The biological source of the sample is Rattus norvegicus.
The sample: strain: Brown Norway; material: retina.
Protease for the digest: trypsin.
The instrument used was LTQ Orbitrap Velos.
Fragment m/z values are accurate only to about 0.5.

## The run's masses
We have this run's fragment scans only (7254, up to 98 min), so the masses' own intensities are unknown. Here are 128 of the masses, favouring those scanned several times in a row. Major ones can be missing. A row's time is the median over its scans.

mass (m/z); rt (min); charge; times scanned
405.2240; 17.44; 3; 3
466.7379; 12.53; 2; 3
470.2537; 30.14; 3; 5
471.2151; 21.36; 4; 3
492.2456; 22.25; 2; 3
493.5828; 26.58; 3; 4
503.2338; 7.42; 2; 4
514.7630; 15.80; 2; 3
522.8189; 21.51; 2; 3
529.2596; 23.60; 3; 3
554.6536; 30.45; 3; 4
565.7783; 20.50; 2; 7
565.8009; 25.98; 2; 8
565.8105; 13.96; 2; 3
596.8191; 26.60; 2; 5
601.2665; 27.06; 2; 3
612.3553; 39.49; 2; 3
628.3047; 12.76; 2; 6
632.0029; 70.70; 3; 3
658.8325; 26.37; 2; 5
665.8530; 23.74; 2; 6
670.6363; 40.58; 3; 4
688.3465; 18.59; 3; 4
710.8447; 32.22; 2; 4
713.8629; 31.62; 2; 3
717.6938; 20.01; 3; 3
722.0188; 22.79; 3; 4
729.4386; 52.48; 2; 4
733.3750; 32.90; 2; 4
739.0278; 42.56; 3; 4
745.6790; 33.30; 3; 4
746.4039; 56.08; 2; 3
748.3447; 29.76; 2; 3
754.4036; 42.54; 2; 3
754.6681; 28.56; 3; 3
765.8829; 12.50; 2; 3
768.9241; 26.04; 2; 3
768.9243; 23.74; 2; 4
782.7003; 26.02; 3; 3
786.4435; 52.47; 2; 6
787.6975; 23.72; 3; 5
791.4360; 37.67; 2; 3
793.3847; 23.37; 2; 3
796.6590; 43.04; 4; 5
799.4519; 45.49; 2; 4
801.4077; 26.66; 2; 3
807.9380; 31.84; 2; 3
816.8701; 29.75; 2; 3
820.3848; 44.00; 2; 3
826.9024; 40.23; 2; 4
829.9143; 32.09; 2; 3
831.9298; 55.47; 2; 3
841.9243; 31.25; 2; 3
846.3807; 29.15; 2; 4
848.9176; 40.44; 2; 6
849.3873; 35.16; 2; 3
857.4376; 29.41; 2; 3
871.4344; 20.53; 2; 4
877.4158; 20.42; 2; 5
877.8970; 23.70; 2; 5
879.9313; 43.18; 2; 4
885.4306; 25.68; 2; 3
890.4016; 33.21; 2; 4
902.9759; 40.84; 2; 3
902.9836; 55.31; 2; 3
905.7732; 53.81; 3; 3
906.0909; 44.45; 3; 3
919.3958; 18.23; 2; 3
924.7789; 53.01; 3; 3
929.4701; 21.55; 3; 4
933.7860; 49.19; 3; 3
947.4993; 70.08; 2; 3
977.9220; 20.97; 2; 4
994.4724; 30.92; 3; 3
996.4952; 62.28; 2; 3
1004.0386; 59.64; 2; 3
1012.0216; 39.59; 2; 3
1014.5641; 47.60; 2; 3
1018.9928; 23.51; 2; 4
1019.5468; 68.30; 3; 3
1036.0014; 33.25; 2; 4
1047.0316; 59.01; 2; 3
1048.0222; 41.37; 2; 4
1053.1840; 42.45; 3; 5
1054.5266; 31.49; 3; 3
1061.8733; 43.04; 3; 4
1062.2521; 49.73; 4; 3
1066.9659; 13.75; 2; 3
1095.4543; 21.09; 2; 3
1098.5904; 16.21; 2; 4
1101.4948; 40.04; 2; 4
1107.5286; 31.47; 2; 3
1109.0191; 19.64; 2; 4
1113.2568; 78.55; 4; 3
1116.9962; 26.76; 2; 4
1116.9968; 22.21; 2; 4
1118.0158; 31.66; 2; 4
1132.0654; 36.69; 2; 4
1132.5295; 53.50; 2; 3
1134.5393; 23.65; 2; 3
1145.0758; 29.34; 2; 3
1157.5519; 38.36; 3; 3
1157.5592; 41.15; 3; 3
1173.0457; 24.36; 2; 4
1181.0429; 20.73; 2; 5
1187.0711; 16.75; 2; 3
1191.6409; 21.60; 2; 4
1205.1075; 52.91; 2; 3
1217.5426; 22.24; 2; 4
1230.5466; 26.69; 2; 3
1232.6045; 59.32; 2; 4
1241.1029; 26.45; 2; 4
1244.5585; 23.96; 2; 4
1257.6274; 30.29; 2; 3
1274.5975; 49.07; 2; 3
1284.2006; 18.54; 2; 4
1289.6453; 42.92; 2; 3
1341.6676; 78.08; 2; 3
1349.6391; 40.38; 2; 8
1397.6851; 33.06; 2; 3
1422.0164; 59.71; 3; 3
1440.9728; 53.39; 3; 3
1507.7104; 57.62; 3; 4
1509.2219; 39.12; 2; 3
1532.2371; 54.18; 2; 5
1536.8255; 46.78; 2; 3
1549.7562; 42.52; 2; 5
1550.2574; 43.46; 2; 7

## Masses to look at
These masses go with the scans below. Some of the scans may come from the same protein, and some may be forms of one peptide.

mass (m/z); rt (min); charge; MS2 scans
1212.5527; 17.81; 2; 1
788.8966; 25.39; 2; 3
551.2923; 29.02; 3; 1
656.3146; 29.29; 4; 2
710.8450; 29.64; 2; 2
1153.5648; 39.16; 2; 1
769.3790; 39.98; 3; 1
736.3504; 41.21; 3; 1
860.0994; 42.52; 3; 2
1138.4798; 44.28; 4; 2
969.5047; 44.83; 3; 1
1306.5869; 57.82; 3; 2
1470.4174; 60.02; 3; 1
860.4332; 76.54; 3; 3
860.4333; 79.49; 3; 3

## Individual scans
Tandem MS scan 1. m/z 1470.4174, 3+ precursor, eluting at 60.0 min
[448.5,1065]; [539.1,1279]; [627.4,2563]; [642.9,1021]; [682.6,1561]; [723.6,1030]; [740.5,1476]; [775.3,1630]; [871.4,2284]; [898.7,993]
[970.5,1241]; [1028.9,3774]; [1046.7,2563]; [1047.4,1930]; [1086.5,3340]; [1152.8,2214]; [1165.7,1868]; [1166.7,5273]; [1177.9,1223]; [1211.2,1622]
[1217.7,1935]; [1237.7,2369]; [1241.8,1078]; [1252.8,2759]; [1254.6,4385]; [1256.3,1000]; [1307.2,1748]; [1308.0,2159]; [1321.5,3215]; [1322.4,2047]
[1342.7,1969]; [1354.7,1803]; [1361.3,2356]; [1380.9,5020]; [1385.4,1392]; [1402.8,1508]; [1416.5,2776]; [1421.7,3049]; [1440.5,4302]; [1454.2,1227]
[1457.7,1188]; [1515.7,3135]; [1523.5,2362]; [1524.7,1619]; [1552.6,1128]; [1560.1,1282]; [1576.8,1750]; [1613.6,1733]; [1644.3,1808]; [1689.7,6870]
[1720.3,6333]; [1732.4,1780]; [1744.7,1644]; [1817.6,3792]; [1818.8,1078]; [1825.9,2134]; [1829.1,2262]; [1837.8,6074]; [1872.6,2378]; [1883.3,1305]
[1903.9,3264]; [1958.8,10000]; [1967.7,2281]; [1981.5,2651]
Proposed sequence: FLSHC[Carbamidomethyl]LLVTLAC[Carbamidomethyl]HHPGDFTPAMHASLDKFLASVSTVLTSK
Certainty: fairly confident, 90%
Matched peaks: 871.4: b_7 | 970.5: b_8 | 1152.8: y_22^2+ or b_20^2+ | 1237.7: b_11-H2O | 1252.8: y_12 | 1254.6: b_34^3+ | 1321.5: b_36^3+ | 1354.7: y_37^3+ | 1380.9: y_13 | 1421.7: y_39^3+ or b_39^3+ | 1457.7: b_26^2+ | 1552.6: b_13 | 1613.6: y_30^2+ | 1689.7: b_14 | 1720.3: y_32^2+ | 1744.7: b_31^2+ | 1817.6: y_34-H2O^2+ | 1825.9: b_16-H2O | 1829.1: b_33-H2O^2+ | 1837.8: b_33^2+ | 1872.6: b_34-H2O^2+ | 1883.3: y_35^2+ | 1903.9: y_18 | 1958.8: b_17 | 1981.5: b_36^2+

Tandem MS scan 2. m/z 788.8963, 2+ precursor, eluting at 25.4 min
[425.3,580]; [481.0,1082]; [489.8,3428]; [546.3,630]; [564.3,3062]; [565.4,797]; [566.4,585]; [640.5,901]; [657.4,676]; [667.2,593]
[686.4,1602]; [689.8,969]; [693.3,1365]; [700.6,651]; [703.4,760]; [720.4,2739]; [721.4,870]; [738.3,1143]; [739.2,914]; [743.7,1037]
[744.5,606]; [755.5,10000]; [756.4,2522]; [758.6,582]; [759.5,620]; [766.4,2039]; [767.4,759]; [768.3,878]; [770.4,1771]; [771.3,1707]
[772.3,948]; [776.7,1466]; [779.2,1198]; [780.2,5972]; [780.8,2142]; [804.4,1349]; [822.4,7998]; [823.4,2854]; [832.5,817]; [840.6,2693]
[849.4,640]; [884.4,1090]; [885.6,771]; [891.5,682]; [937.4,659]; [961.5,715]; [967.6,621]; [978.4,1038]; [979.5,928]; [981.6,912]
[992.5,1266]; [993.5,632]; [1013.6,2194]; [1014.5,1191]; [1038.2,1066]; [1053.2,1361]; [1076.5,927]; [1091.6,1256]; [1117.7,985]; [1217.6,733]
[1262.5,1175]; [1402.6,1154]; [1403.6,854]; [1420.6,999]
Proposed sequence: RVVVWDEEGFQGR
Certainty: confident, 99%
Matched peaks: 546.3: y_5-H2O | 564.3: y_5 | 565.4: y_5 13C | 640.5: b_5 | 693.3: y_6 | 738.3: b_6-NH3 | 755.5: b_6 | 756.4: b_6 13C | 780.2: precursor-H2O^2+ | 804.4: y_7-H2O | 822.4: y_7 | 823.4: y_7 13C | 884.4: b_7 | 885.6: b_7 13C | 937.4: y_8 | 1013.6: b_8 | 1014.5: b_8 13C | 1217.6: b_10 | 1402.6: b_12 | 1403.6: b_12 13C | 1420.6: y_12

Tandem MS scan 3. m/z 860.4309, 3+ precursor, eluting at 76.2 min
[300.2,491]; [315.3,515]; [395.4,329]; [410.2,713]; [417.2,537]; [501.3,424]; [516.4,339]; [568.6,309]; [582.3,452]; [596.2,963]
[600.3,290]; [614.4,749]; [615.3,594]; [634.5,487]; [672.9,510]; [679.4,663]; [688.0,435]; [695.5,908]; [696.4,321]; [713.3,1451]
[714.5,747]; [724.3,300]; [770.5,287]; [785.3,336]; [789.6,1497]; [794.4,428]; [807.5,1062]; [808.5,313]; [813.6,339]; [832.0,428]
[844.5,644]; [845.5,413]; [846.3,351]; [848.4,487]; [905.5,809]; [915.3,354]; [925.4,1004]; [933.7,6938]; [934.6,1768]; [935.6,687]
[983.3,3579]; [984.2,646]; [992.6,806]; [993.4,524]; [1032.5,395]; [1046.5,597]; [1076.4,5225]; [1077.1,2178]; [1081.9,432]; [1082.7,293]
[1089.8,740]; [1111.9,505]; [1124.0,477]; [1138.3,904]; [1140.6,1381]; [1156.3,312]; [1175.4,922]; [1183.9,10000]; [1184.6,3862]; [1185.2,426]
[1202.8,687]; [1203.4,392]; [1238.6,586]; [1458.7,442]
Proposed sequence: VLSGAWVGFEHAGFQ[Deamidated]GQQYVLER
Certainty: leaning, 75%
Not ruled out: something else [doubtful, 25%]
Matched peaks: 300.2: b_3 | 410.2: b_5-H2O | 417.2: y_3 | 516.4: y_4 | 596.2: b_6-H2O | 614.4: b_6 | 679.4: y_5 | 695.5: b_7-H2O | 696.4: b_7-H2O 13C | 713.3: b_7 | 770.5: b_8 | 789.6: y_6-H2O | 794.4: b_15^2+ | 807.5: y_6 | 808.5: y_6 13C | 832.0: y_14^2+ | 905.5: y_15^2+ | 925.4: y_16-H2O^2+ or y_16-NH3^2+ | 933.7: y_16^2+ | 983.3: y_17^2+ | 992.6: y_8 | 993.4: y_8 13C | 1032.5: b_19^2+ | 1046.5: b_10 | 1076.4: y_18^2+ | 1138.3: b_21^2+ | 1140.6: y_20^2+ | 1175.4: y_21-H2O^2+ or y_21-NH3^2+ | 1183.9: y_21^2+ | 1458.7: b_14

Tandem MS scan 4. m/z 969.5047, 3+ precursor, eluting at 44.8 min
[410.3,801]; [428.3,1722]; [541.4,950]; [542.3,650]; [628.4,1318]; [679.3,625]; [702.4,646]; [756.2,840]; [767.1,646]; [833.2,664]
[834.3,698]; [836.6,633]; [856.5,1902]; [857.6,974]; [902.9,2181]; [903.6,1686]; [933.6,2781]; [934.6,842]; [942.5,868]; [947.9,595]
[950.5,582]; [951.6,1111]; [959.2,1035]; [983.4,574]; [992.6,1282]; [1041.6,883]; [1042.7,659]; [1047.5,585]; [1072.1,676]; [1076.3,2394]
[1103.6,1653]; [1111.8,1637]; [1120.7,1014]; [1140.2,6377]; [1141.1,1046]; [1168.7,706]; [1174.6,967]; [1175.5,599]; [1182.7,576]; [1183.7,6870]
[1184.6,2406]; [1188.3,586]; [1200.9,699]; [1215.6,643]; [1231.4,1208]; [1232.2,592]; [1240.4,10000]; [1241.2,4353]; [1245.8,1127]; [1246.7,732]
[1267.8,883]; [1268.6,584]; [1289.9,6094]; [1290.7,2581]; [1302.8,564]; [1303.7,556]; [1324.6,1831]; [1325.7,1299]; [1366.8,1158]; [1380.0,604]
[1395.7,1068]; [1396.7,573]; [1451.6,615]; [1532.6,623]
Proposed sequence: SLKVLSGAWVGFEHAGFQGQQYVLER
Certainty: confident, 99%
Matched peaks: 410.3: b_4-H2O | 428.3: b_4 | 541.4: b_5 | 628.4: b_6 | 679.3: y_5 | 767.1: y_13^2+ | 902.9: y_24^3+ | 933.6: y_16^2+ | 942.5: b_9 | 992.6: y_8 | 1041.6: b_10 | 1042.7: b_10 13C | 1076.3: y_18^2+ | 1103.6: y_9-NH3 | 1111.8: y_19^2+ | 1120.7: y_9 | 1140.2: y_20^2+ | 1174.6: y_21-H2O^2+ | 1183.7: y_21^2+ | 1231.4: y_22-H2O^2+ | 1240.4: y_22^2+ | 1245.8: b_23^2+ or b_12 | 1267.8: y_10 | 1289.9: y_23^2+ | 1324.6: y_11 | 1325.7: y_11 13C | 1366.8: b_25^2+ | 1395.7: y_12 | 1396.7: y_12 13C

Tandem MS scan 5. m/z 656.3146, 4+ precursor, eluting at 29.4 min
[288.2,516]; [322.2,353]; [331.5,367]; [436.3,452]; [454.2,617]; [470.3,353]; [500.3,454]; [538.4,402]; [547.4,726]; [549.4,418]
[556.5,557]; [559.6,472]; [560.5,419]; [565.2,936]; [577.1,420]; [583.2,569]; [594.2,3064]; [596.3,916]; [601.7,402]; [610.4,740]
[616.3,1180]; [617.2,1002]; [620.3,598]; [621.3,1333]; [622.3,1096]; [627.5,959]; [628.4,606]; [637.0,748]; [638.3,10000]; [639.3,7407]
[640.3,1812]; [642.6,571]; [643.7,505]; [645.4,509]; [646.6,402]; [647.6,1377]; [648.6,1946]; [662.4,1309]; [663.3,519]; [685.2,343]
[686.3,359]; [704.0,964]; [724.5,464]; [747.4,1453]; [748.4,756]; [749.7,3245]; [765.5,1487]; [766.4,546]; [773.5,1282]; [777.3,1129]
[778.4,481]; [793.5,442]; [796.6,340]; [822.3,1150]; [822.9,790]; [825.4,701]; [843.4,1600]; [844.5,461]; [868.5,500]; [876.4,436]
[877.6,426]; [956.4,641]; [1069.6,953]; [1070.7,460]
Proposed sequence: GTFAHLSELHC[Carbamidomethyl]DKLHVDPENFR
Certainty: fairly confident, 90%
Matched peaks: 288.2: b_3-H2O | 322.2: y_2 | 436.3: y_3 | 565.2: y_4 | 594.2: y_14^3+ | 616.3: b_16^3+ | 627.5: b_11^2+ | 662.4: y_5 | 663.3: y_5 13C | 704.0: y_17^3+ | 749.7: y_18^3+ | 765.5: y_12^2+ | 777.3: y_6 | 778.4: y_6 13C | 822.3: y_20^3+ | 843.4: b_8 | 844.5: b_8 13C | 876.4: y_7 | 956.4: b_9

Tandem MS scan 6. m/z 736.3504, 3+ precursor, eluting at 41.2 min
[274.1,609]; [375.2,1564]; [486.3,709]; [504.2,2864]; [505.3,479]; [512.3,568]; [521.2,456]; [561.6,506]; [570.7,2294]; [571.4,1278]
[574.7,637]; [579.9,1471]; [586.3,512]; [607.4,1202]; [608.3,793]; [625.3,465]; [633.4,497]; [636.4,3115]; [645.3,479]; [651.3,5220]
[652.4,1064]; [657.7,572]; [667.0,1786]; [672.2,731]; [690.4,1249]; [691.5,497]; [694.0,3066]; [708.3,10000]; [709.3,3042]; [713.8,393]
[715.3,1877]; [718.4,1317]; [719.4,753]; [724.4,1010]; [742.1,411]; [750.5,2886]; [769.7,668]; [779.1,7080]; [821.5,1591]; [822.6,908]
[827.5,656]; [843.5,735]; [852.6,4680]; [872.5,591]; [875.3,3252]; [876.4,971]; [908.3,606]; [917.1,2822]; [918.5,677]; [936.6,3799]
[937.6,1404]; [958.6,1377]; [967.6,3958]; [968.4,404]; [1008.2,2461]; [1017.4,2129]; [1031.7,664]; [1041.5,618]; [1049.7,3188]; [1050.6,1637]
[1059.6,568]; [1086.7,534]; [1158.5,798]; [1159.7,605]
Proposed sequence: HEFTAEC[Carbamidomethyl]PSVLDLGFETVR
Certainty: confident, 99%
Matched peaks: 274.1: y_2 | 375.2: y_3 | 486.3: y_4-H2O | 504.2: y_4 | 505.3: y_4 13C | 521.2: b_9-H2O^2+ | 570.7: b_10-H2O^2+ | 574.7: y_10^2+ | 579.9: b_10^2+ | 586.3: b_5 | 633.4: y_5-H2O | 636.4: b_11^2+ | 651.3: y_5 | 652.4: y_5 13C | 667.0: y_12^2+ | 690.4: y_6-H2O | 691.5: y_6-H2O 13C | 694.0: b_12^2+ | 708.3: y_6 | 709.3: y_6 13C | 715.3: b_6 | 750.5: b_13^2+ | 779.1: b_14^2+ | 821.5: y_7 | 822.6: y_7 13C | 843.5: b_15-H2O^2+ | 852.6: b_15^2+ | 875.3: b_7 | 876.4: b_7 13C | 917.1: b_16^2+ | 918.5: y_8-H2O | 936.6: y_8 | 937.6: y_8 13C | 958.6: b_17-H2O^2+ | 967.6: b_17^2+ | 1008.2: b_18-H2O^2+ | 1017.4: b_18^2+ | 1041.5: b_9-H2O | 1049.7: y_9 | 1050.6: y_9 13C | 1158.5: b_10 | 1159.7: b_10 13C

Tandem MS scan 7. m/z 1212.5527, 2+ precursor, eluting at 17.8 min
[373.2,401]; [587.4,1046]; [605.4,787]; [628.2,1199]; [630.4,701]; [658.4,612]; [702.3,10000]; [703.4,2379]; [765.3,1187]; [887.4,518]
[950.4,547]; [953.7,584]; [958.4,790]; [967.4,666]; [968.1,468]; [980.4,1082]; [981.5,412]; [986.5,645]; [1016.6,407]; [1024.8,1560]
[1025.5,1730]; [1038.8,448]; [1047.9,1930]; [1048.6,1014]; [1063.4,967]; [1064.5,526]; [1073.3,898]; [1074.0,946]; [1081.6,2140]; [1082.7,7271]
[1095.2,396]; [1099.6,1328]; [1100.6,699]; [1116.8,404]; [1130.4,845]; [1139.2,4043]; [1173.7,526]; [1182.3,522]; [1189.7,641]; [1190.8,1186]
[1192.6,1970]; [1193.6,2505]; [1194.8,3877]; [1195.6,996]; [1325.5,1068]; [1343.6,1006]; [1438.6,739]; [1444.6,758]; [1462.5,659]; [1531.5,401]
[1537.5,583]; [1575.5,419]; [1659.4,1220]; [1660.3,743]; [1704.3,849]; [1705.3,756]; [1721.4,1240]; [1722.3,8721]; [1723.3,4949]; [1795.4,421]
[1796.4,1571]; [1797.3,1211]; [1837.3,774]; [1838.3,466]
Proposed sequence: TVETRDGQVIN[Deamidated]ETSQHHDDLE
Certainty: fairly confident, 90%
Matched peaks: 587.4: b_5 | 628.2: y_5 | 702.3: b_6 | 703.4: b_6 13C | 765.3: y_6 | 887.4: b_8 | 958.4: a_9 | 967.4: b_17^2+ | 980.4: y_8 | 981.5: y_8 13C | 986.5: b_9 | 1047.9: y_18^2+ | 1063.4: y_9-H2O | 1081.6: y_9 or b_10-H2O | 1082.7: b_19^2+ | 1099.6: b_10 | 1100.6: b_10 13C | 1139.2: b_20^2+ | 1192.6: y_10-H2O | 1325.5: y_11 | 1343.6: b_12 | 1438.6: y_12 | 1444.6: b_13 | 1531.5: b_14

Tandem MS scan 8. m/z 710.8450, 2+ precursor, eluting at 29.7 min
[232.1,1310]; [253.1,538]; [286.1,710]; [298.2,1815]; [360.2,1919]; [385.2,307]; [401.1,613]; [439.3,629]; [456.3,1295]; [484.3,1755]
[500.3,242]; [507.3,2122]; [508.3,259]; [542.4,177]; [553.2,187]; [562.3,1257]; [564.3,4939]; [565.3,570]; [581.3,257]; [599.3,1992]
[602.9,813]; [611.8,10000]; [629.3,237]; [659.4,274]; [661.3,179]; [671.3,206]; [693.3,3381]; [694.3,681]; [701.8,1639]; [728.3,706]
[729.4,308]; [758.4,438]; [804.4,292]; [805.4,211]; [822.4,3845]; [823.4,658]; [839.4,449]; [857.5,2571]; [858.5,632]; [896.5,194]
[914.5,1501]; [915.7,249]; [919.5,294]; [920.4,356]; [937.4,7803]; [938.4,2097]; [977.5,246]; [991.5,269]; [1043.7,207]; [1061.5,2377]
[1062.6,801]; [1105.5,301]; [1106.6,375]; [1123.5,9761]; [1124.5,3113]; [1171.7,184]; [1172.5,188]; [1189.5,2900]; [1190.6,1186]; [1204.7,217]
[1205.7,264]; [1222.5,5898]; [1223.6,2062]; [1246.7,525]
Relative to scan 2, the neutral mass is about 156.10 Da lighter. The peaks in common include that scan's y_5, y_6, y_7 and y_8. Shifted by that mass: that scan's b_5 to 484.3 (b_4 here), b_6 to 599.3 (b_5 here), b_7 to 728.3 (b_6 here), b_8 to 857.5 (b_7 here), b_10 to 1061.5 (b_9 here).
Proposed sequence: VVVWDEEGFQGR
Certainty: confident, 99%
Matched peaks: 232.1: y_2 | 298.2: b_3 | 360.2: y_3 | 456.3: a_4 | 484.3: b_4 | 507.3: y_4 | 508.3: y_4 13C | 562.3: y_9^2+ | 564.3: y_5 | 565.3: y_5 13C | 581.3: b_5-H2O | 599.3: b_5 | 602.9: y_10-H2O^2+ | 611.8: y_10^2+ | 693.3: y_6 | 694.3: y_6 13C | 701.8: precursor-H2O^2+ | 728.3: b_6 | 729.4: b_6 13C | 804.4: y_7-H2O | 822.4: y_7 | 823.4: y_7 13C | 839.4: b_7-H2O | 857.5: b_7 | 858.5: b_7 13C | 896.5: b_8-H2O | 914.5: b_8 | 915.7: b_8 13C | 919.5: y_8-H2O | 920.4: y_8-NH3 | 937.4: y_8 | 938.4: y_8 13C | 1061.5: b_9 | 1062.6: b_9 13C | 1105.5: y_9-H2O | 1123.5: y_9 | 1124.5: y_9 13C | 1172.5: b_10-NH3 | 1189.5: b_10 | 1190.6: b_10 13C | 1222.5: y_10 | 1223.6: y_10 13C | 1246.7: b_11

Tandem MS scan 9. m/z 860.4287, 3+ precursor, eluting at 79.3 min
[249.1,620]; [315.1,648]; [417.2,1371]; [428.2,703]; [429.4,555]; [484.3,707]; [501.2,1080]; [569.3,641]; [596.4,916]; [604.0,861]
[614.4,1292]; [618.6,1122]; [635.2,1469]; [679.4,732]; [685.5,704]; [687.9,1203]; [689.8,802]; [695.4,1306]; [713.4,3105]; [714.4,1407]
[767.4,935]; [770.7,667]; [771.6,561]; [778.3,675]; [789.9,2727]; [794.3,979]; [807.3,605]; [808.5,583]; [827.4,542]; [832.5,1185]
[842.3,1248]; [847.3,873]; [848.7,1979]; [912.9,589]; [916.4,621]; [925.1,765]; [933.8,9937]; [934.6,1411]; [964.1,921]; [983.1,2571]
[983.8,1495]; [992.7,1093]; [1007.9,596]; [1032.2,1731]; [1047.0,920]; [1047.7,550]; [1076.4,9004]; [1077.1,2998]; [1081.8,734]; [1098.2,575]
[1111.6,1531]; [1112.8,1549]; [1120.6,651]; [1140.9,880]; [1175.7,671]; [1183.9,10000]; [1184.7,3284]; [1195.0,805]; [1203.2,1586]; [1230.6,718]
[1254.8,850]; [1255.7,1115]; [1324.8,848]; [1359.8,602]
Proposed sequence: no confident match

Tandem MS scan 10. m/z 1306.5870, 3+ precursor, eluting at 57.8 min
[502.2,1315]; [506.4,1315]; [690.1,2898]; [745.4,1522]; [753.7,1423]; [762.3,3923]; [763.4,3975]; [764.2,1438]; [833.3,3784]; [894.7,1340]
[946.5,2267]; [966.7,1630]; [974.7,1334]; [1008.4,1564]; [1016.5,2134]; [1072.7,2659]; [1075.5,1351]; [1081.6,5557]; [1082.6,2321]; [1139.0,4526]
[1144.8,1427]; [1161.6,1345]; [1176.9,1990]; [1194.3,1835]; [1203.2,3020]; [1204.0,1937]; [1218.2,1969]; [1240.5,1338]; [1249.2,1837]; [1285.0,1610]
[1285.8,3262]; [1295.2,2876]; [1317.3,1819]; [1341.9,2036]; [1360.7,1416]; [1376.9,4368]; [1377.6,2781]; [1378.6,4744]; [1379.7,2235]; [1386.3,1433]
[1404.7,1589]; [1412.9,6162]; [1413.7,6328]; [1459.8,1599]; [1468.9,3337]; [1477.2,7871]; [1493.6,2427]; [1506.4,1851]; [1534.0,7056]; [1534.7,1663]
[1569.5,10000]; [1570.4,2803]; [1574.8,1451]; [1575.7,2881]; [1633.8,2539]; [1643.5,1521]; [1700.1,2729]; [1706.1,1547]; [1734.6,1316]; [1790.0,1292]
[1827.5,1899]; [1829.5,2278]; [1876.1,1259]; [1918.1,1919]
Proposed sequence: EMEENFALEAAN[Deamidated]YQDTIGRLQDEIQNMKEEMAR
Certainty: doubtful, 35%
Not ruled out: EMEENFALEAANYQDTIGRLQDEIQNMKEEMAR picked at isotope +1 [doubtful, 25%]; EMEENFALEAANYQ[Deamidated]DTIGRLQDEIQNMKEEMAR [doubtful, 20%]; EMEEN[Deamidated]FALEAANYQDTIGRLQDEIQNMKEEMAR [doubtful, 5%]; something else [doubtful, 15%]
Matched peaks for the leading candidate: 506.4: y_4 | 690.1: y_11^2+ | 745.4: y_6-H2O | 762.3: b_6-H2O | 763.4: y_6 | 764.2: y_6 13C | 833.3: b_7-H2O | 974.7: y_16^2+ | 1008.4: y_8 | 1072.7: y_18-H2O^2+ | 1075.5: b_9-H2O | 1081.6: y_18^2+ | 1139.0: y_19^2+ | 1176.9: y_30^3+ | 1203.2: y_20^2+ | 1285.0: y_21^2+ | 1377.6: y_23^2+ | 1378.6: y_11 | 1379.7: y_11 13C | 1412.9: y_24^2+ | 1468.9: y_25-H2O^2+ | 1493.6: y_12 | 1534.0: y_26^2+ | 1569.5: y_27^2+ or b_27-H2O^2+ | 1643.5: y_28^2+ | 1734.6: y_14 | 1829.5: y_31^2+

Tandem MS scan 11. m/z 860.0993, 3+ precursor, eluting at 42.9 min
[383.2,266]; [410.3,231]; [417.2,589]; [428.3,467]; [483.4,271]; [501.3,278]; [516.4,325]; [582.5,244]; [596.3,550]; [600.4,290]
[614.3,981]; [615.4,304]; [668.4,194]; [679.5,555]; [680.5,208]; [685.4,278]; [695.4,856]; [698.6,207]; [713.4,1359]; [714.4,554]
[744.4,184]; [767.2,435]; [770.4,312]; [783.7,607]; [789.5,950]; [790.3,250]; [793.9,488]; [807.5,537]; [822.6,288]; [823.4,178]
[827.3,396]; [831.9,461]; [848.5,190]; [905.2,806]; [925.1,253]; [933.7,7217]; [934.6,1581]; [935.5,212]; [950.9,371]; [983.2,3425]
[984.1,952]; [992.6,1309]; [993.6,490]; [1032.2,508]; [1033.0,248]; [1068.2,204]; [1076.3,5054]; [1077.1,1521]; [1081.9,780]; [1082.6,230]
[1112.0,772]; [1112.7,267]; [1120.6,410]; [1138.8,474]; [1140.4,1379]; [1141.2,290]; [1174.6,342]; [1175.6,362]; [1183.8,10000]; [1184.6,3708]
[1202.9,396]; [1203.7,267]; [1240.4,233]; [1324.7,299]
Against scan 4, this peptide measures about 328.22 Da lighter. The peaks in common include that scan's y_5, y_8, y_9, y_11, y_16^2+, y_18^2+, y_20^2+ and y_21^2+. Moved by the same mass: that scan's b_9 to 614.3 (b_6 here), b_10 to 713.4 (b_7 here).
Proposed sequence: VLSGAWVGFEHAGFQGQQYVLER
Certainty: confident, 99%
Matched peaks: 410.3: b_5-H2O | 417.2: y_3 | 428.3: b_5 | 516.4: y_4 | 614.3: b_6 | 615.4: b_6 13C | 679.5: y_5 | 680.5: y_5 13C | 685.4: a_7 | 695.4: b_7-H2O | 698.6: y_12^2+ | 713.4: b_7 | 714.4: b_7 13C | 770.4: b_8 | 789.5: y_6-H2O or y_21^3+ | 793.9: b_15^2+ | 807.5: y_6 | 905.2: y_15^2+ | 933.7: y_16^2+ | 983.2: y_17^2+ | 992.6: y_8 | 993.6: y_8 13C | 1032.2: b_19^2+ | 1076.3: y_18^2+ | 1120.6: y_9 | 1140.4: y_20^2+ | 1183.8: y_21^2+ | 1324.7: y_11

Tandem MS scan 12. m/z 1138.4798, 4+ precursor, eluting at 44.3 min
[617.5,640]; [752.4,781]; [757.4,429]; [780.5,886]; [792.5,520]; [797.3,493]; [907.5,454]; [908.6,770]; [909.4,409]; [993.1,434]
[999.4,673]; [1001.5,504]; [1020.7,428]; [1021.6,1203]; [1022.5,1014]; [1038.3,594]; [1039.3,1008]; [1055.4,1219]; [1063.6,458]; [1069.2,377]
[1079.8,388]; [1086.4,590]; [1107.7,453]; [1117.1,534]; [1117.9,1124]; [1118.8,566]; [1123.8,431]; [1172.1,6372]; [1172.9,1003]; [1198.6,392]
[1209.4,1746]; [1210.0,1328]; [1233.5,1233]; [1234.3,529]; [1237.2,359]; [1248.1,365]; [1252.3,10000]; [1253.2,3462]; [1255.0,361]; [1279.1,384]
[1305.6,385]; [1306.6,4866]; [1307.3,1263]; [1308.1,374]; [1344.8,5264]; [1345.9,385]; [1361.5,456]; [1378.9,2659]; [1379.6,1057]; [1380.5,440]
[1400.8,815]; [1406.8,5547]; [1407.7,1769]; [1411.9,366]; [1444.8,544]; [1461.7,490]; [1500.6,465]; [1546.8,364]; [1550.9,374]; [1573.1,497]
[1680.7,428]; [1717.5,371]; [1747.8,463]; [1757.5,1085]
Proposed sequence: GYIWNYGAIPQTWEDPGHSDEHTGC[Carbamidomethyl]C[Carbamidomethyl]GDN[Deamidated]DPIDVC[Carbamidomethyl]EIGSK
Certainty: doubtful, 30%
Not ruled out: GYIWN[Deamidated]YGAIPQTWEDPGHSDEHTGC[Carbamidomethyl]C[Carbamidomethyl]GDNDPIDVC[Carbamidomethyl]EIGSK [doubtful, 20%]; GYIWNYGAIPQTWEDPGHSDEHTGC[Carbamidomethyl]C[Carbamidomethyl]GDNDPIDVC[Carbamidomethyl]EIGSK picked at isotope +1 [doubtful, 10%]; GYIWNYGAIPQ[Deamidated]TWEDPGHSDEHTGC[Carbamidomethyl]C[Carbamidomethyl]GDNDPIDVC[Carbamidomethyl]EIGSK [doubtful, 10%]; something else [doubtful, 30%]
Matched peaks for the leading candidate: 780.5: b_6-NH3 | 792.5: y_7 | 797.3: b_6 | 999.4: y_18^2+ | 1021.6: b_9-NH3 | 1038.3: b_9 | 1172.1: y_31^3+ | 1209.4: b_21^2+ | 1233.5: y_22^2+ or y_33^3+ | 1252.3: y_34^3+ | 1306.6: y_35^3+ | 1344.8: y_36^3+ | 1378.9: y_25^2+ | 1400.8: y_37-H2O^3+ | 1406.8: y_37^3+ | 1550.9: b_13 | 1757.5: y_31^2+ or b_31-H2O^2+

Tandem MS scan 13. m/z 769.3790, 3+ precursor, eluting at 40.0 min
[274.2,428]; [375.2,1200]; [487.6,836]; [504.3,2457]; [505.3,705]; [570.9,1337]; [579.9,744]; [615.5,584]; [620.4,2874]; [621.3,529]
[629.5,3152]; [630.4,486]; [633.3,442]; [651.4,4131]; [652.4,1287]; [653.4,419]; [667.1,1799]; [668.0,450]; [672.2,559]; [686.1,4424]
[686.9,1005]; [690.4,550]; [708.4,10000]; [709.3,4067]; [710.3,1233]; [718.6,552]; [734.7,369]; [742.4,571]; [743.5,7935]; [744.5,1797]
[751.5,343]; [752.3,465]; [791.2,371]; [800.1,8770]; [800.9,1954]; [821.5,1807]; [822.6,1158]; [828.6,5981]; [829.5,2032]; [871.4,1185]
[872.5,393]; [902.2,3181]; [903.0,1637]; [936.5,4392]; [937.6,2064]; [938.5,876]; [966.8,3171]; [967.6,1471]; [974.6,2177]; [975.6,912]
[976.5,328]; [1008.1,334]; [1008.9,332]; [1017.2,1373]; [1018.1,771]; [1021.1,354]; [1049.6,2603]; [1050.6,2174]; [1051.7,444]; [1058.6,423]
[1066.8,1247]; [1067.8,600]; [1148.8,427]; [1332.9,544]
Compared with scan 6, this peptide measures about 99.09 Da heavier. The peaks in common include scan 6's y_3, y_4, y_5, y_6, y_7, y_8, y_9 and y_12^2+. Shifted by that mass, divided by the ion's charge: scan 6's b_7 to 974.6 (b_8 here), b_10^2+ to 629.5 (b_11^2+ here), b_11^2+ to 686.1 (b_12^2+ here), b_12^2+ to 743.5 (b_13^2+ here), b_13^2+ to 800.1 (b_14^2+ here).
Proposed sequence: RHEFTAECPSVLDLGFETVR
Certainty: confident, 99%
Matched peaks: 274.2: y_2 | 375.2: y_3 | 504.3: y_4 | 505.3: y_4 13C | 570.9: b_10-H2O^2+ | 579.9: b_10^2+ | 620.4: b_11-H2O^2+ | 629.5: b_11^2+ | 633.3: y_5-H2O | 651.4: y_5 | 652.4: y_5 13C | 667.1: y_12^2+ | 686.1: b_12^2+ | 690.4: y_6-H2O | 708.4: y_6 | 709.3: y_6 13C | 718.6: y_13^2+ | 742.4: b_6 | 743.5: b_13^2+ | 800.1: b_14^2+ | 821.5: y_7 | 822.6: y_7 13C | 828.6: b_15^2+ | 871.4: b_7 | 872.5: b_7 13C | 902.2: b_16^2+ | 936.5: y_8 | 937.6: y_8 13C | 966.8: b_17^2+ | 974.6: b_8 | 975.6: b_8 13C | 1008.1: b_18-H2O^2+ | 1017.2: b_18^2+ | 1049.6: y_9 | 1050.6: y_9 13C | 1066.8: b_19^2+ or y_19-H2O^2+ | 1148.8: y_10 | 1332.9: y_12

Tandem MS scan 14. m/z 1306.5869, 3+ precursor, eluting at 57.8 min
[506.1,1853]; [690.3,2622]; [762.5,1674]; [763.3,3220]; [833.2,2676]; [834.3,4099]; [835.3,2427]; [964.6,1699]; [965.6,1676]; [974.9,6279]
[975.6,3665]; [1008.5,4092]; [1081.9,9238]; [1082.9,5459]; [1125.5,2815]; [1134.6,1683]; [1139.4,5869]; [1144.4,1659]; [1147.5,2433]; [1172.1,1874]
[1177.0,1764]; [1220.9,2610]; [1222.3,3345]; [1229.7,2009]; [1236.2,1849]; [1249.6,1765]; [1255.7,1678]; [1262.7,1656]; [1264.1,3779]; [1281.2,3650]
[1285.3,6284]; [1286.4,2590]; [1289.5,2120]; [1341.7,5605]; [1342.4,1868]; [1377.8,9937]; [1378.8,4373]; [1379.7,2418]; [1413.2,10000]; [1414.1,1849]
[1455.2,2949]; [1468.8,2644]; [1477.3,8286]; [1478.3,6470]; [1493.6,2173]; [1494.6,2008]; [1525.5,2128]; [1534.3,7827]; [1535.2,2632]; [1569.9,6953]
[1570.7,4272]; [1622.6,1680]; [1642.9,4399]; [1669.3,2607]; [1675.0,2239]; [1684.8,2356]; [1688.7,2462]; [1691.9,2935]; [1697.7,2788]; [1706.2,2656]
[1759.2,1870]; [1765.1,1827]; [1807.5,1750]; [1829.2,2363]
Proposed sequence: EMEENFALEAANYQDTIGRLQ[Deamidated]DEIQNMKEEMAR
Certainty: leaning, 70%
Not ruled out: EMEENFALEAANYQDTIGRLQDEIQ[Deamidated]NMKEEMAR [doubtful, 15%]; something else [doubtful, 15%]
Localization is not certain.
Matched peaks for the leading candidate: 506.1: y_4 | 762.5: b_6-H2O | 763.3: y_6 | 834.3: b_7-NH3 | 835.3: b_7-NH3 13C | 964.6: b_8 | 974.9: y_16^2+ | 1008.5: y_8 | 1081.9: y_18^2+ | 1147.5: b_10-NH3 | 1177.0: y_30^3+ | 1249.6: y_10 | 1264.1: y_32^3+ | 1285.3: y_21^2+ | 1342.4: y_22^2+ | 1377.8: y_23^2+ | 1413.2: y_24^2+ | 1468.8: y_25-H2O^2+ | 1493.6: y_12 | 1525.5: y_26-H2O^2+ | 1534.3: y_26^2+ | 1569.9: y_27^2+ | 1622.6: y_13 or b_14-H2O | 1765.1: y_30^2+ | 1829.2: y_31^2+

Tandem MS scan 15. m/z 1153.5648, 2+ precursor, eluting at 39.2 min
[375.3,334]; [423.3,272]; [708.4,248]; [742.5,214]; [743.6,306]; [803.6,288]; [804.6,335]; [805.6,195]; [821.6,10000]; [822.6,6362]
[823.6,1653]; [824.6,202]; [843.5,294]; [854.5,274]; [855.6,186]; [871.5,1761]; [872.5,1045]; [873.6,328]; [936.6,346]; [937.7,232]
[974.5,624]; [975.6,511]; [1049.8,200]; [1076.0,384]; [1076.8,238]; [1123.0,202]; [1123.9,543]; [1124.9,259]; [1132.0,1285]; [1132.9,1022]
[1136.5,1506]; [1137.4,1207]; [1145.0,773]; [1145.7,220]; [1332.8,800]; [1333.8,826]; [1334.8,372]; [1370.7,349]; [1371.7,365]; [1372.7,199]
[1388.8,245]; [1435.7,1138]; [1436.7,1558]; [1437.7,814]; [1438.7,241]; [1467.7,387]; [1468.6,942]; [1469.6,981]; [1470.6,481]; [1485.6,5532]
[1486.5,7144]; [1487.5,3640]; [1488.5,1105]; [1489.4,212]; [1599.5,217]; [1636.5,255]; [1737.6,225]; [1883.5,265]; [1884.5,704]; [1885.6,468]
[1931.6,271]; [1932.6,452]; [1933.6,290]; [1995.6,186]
The same neutral mass as scan 13, at another charge. Shared peaks include that scan's b_7, b_8, y_3, y_6, y_7, y_8, y_9 and y_12.
Proposed sequence: RHEFTAECPSVLDLGFETVR
Certainty: confident, 99%
Matched peaks: 375.3: y_3 | 423.3: b_3 | 708.4: y_6 | 742.5: b_6 | 803.6: y_7-H2O | 804.6: y_7-NH3 | 805.6: y_7-NH3 13C | 821.6: y_7 | 822.6: y_7 13C | 843.5: a_7 | 854.5: b_7-NH3 | 855.6: b_7-NH3 13C | 871.5: b_7 | 872.5: b_7 13C | 936.6: y_8 | 937.7: y_8 13C | 974.5: b_8 | 1049.8: y_9 | 1332.8: y_12 | 1333.8: y_12 13C | 1370.7: b_12 | 1371.7: b_12 13C | 1435.7: y_13 | 1467.7: b_13-H2O | 1468.6: b_13-NH3 | 1469.6: b_13-NH3 13C | 1485.6: b_13

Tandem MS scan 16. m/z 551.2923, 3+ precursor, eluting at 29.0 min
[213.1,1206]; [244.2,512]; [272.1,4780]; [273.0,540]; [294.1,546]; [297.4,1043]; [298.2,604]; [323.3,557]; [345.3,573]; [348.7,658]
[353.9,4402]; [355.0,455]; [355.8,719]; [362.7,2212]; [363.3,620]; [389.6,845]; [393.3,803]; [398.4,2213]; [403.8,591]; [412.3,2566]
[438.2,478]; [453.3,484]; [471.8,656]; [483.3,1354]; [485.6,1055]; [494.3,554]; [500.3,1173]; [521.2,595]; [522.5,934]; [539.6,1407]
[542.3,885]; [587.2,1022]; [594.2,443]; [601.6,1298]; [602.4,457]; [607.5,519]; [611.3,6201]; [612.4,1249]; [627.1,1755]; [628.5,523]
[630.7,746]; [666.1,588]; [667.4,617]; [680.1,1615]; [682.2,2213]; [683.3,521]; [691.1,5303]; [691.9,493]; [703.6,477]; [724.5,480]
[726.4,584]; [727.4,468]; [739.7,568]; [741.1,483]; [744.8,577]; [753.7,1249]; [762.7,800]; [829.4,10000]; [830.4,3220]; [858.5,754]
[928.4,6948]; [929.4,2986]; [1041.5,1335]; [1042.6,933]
Proposed sequence: RDPNKLVFC[Carbamidomethyl]EVFK
Certainty: confident, 99%
Matched peaks: 244.2: a_2 | 272.1: b_2 | 294.1: y_2 | 353.9: b_6-H2O^2+ | 362.7: b_6^2+ | 393.3: y_3 | 412.3: b_7^2+ | 483.3: b_4 | 485.6: b_8^2+ | 521.2: y_8^2+ | 611.3: b_5 | 612.4: b_5 13C | 680.1: b_11^2+ | 682.2: y_5 | 683.3: y_5 13C | 691.1: y_11^2+ | 724.5: b_6 | 753.7: b_12^2+ | 829.4: y_6 | 830.4: y_6 13C | 928.4: y_7 | 929.4: y_7 13C | 1041.5: y_8 | 1042.6: y_8 13C

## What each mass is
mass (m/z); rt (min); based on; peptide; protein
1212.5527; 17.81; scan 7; TVETRDGQVIN[Deamidated]ETSQHHDDLE; Vim
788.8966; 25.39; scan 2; RVVVWDEEGFQGR; Cryba4
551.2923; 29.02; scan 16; RDPNKLVFC[Carbamidomethyl]EVFK; Glul
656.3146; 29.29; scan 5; GTFAHLSELHC[Carbamidomethyl]DKLHVDPENFR; Hbb (or a close relative)
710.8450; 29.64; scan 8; VVVWDEEGFQGR; Cryba4
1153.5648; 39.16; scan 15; RHEFTAECPSVLDLGFETVR; Cryba4
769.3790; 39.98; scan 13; RHEFTAECPSVLDLGFETVR; Cryba4
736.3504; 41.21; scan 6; HEFTAEC[Carbamidomethyl]PSVLDLGFETVR; Cryba4
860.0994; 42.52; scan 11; VLSGAWVGFEHAGFQGQQYVLER; Cryba4
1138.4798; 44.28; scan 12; GYIWNYGAIPQTWEDPGHSDEHTGC[Carbamidomethyl]C[Carbamidomethyl]GDN[Deamidated]DPIDVC[Carbamidomethyl]EIGSK (only a guess); Ppa1, if the peptide is right
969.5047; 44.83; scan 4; SLKVLSGAWVGFEHAGFQGQQYVLER; Cryba4
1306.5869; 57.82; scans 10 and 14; EMEENFALEAANYQDTIGRLQ[Deamidated]DEIQNMKEEMAR (site uncertain); Vim
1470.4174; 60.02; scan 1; FLSHC[Carbamidomethyl]LLVTLAC[Carbamidomethyl]HHPGDFTPAMHASLDKFLASVSTVLTSK; Hba1 (or a close relative)
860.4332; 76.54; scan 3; VLSGAWVGFEHAGFQ[Deamidated]GQQYVLER (uncertain); Cryba4, if the peptide is right
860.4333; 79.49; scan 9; unknown; -

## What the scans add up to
- Scans 2, 4, 6, 8, 11, 13 and 15: 6 peptides of Beta-crystallin A4 (Cryba4, P56374). These scans cover residues 13-71 of its 196 residues. Scan 3 may belong here too.
- Scans 7, 10 and 14: 2 peptides of Vimentin (Vim, P31000). These scans cover residues 346-378 and 446-466 of its 466 residues.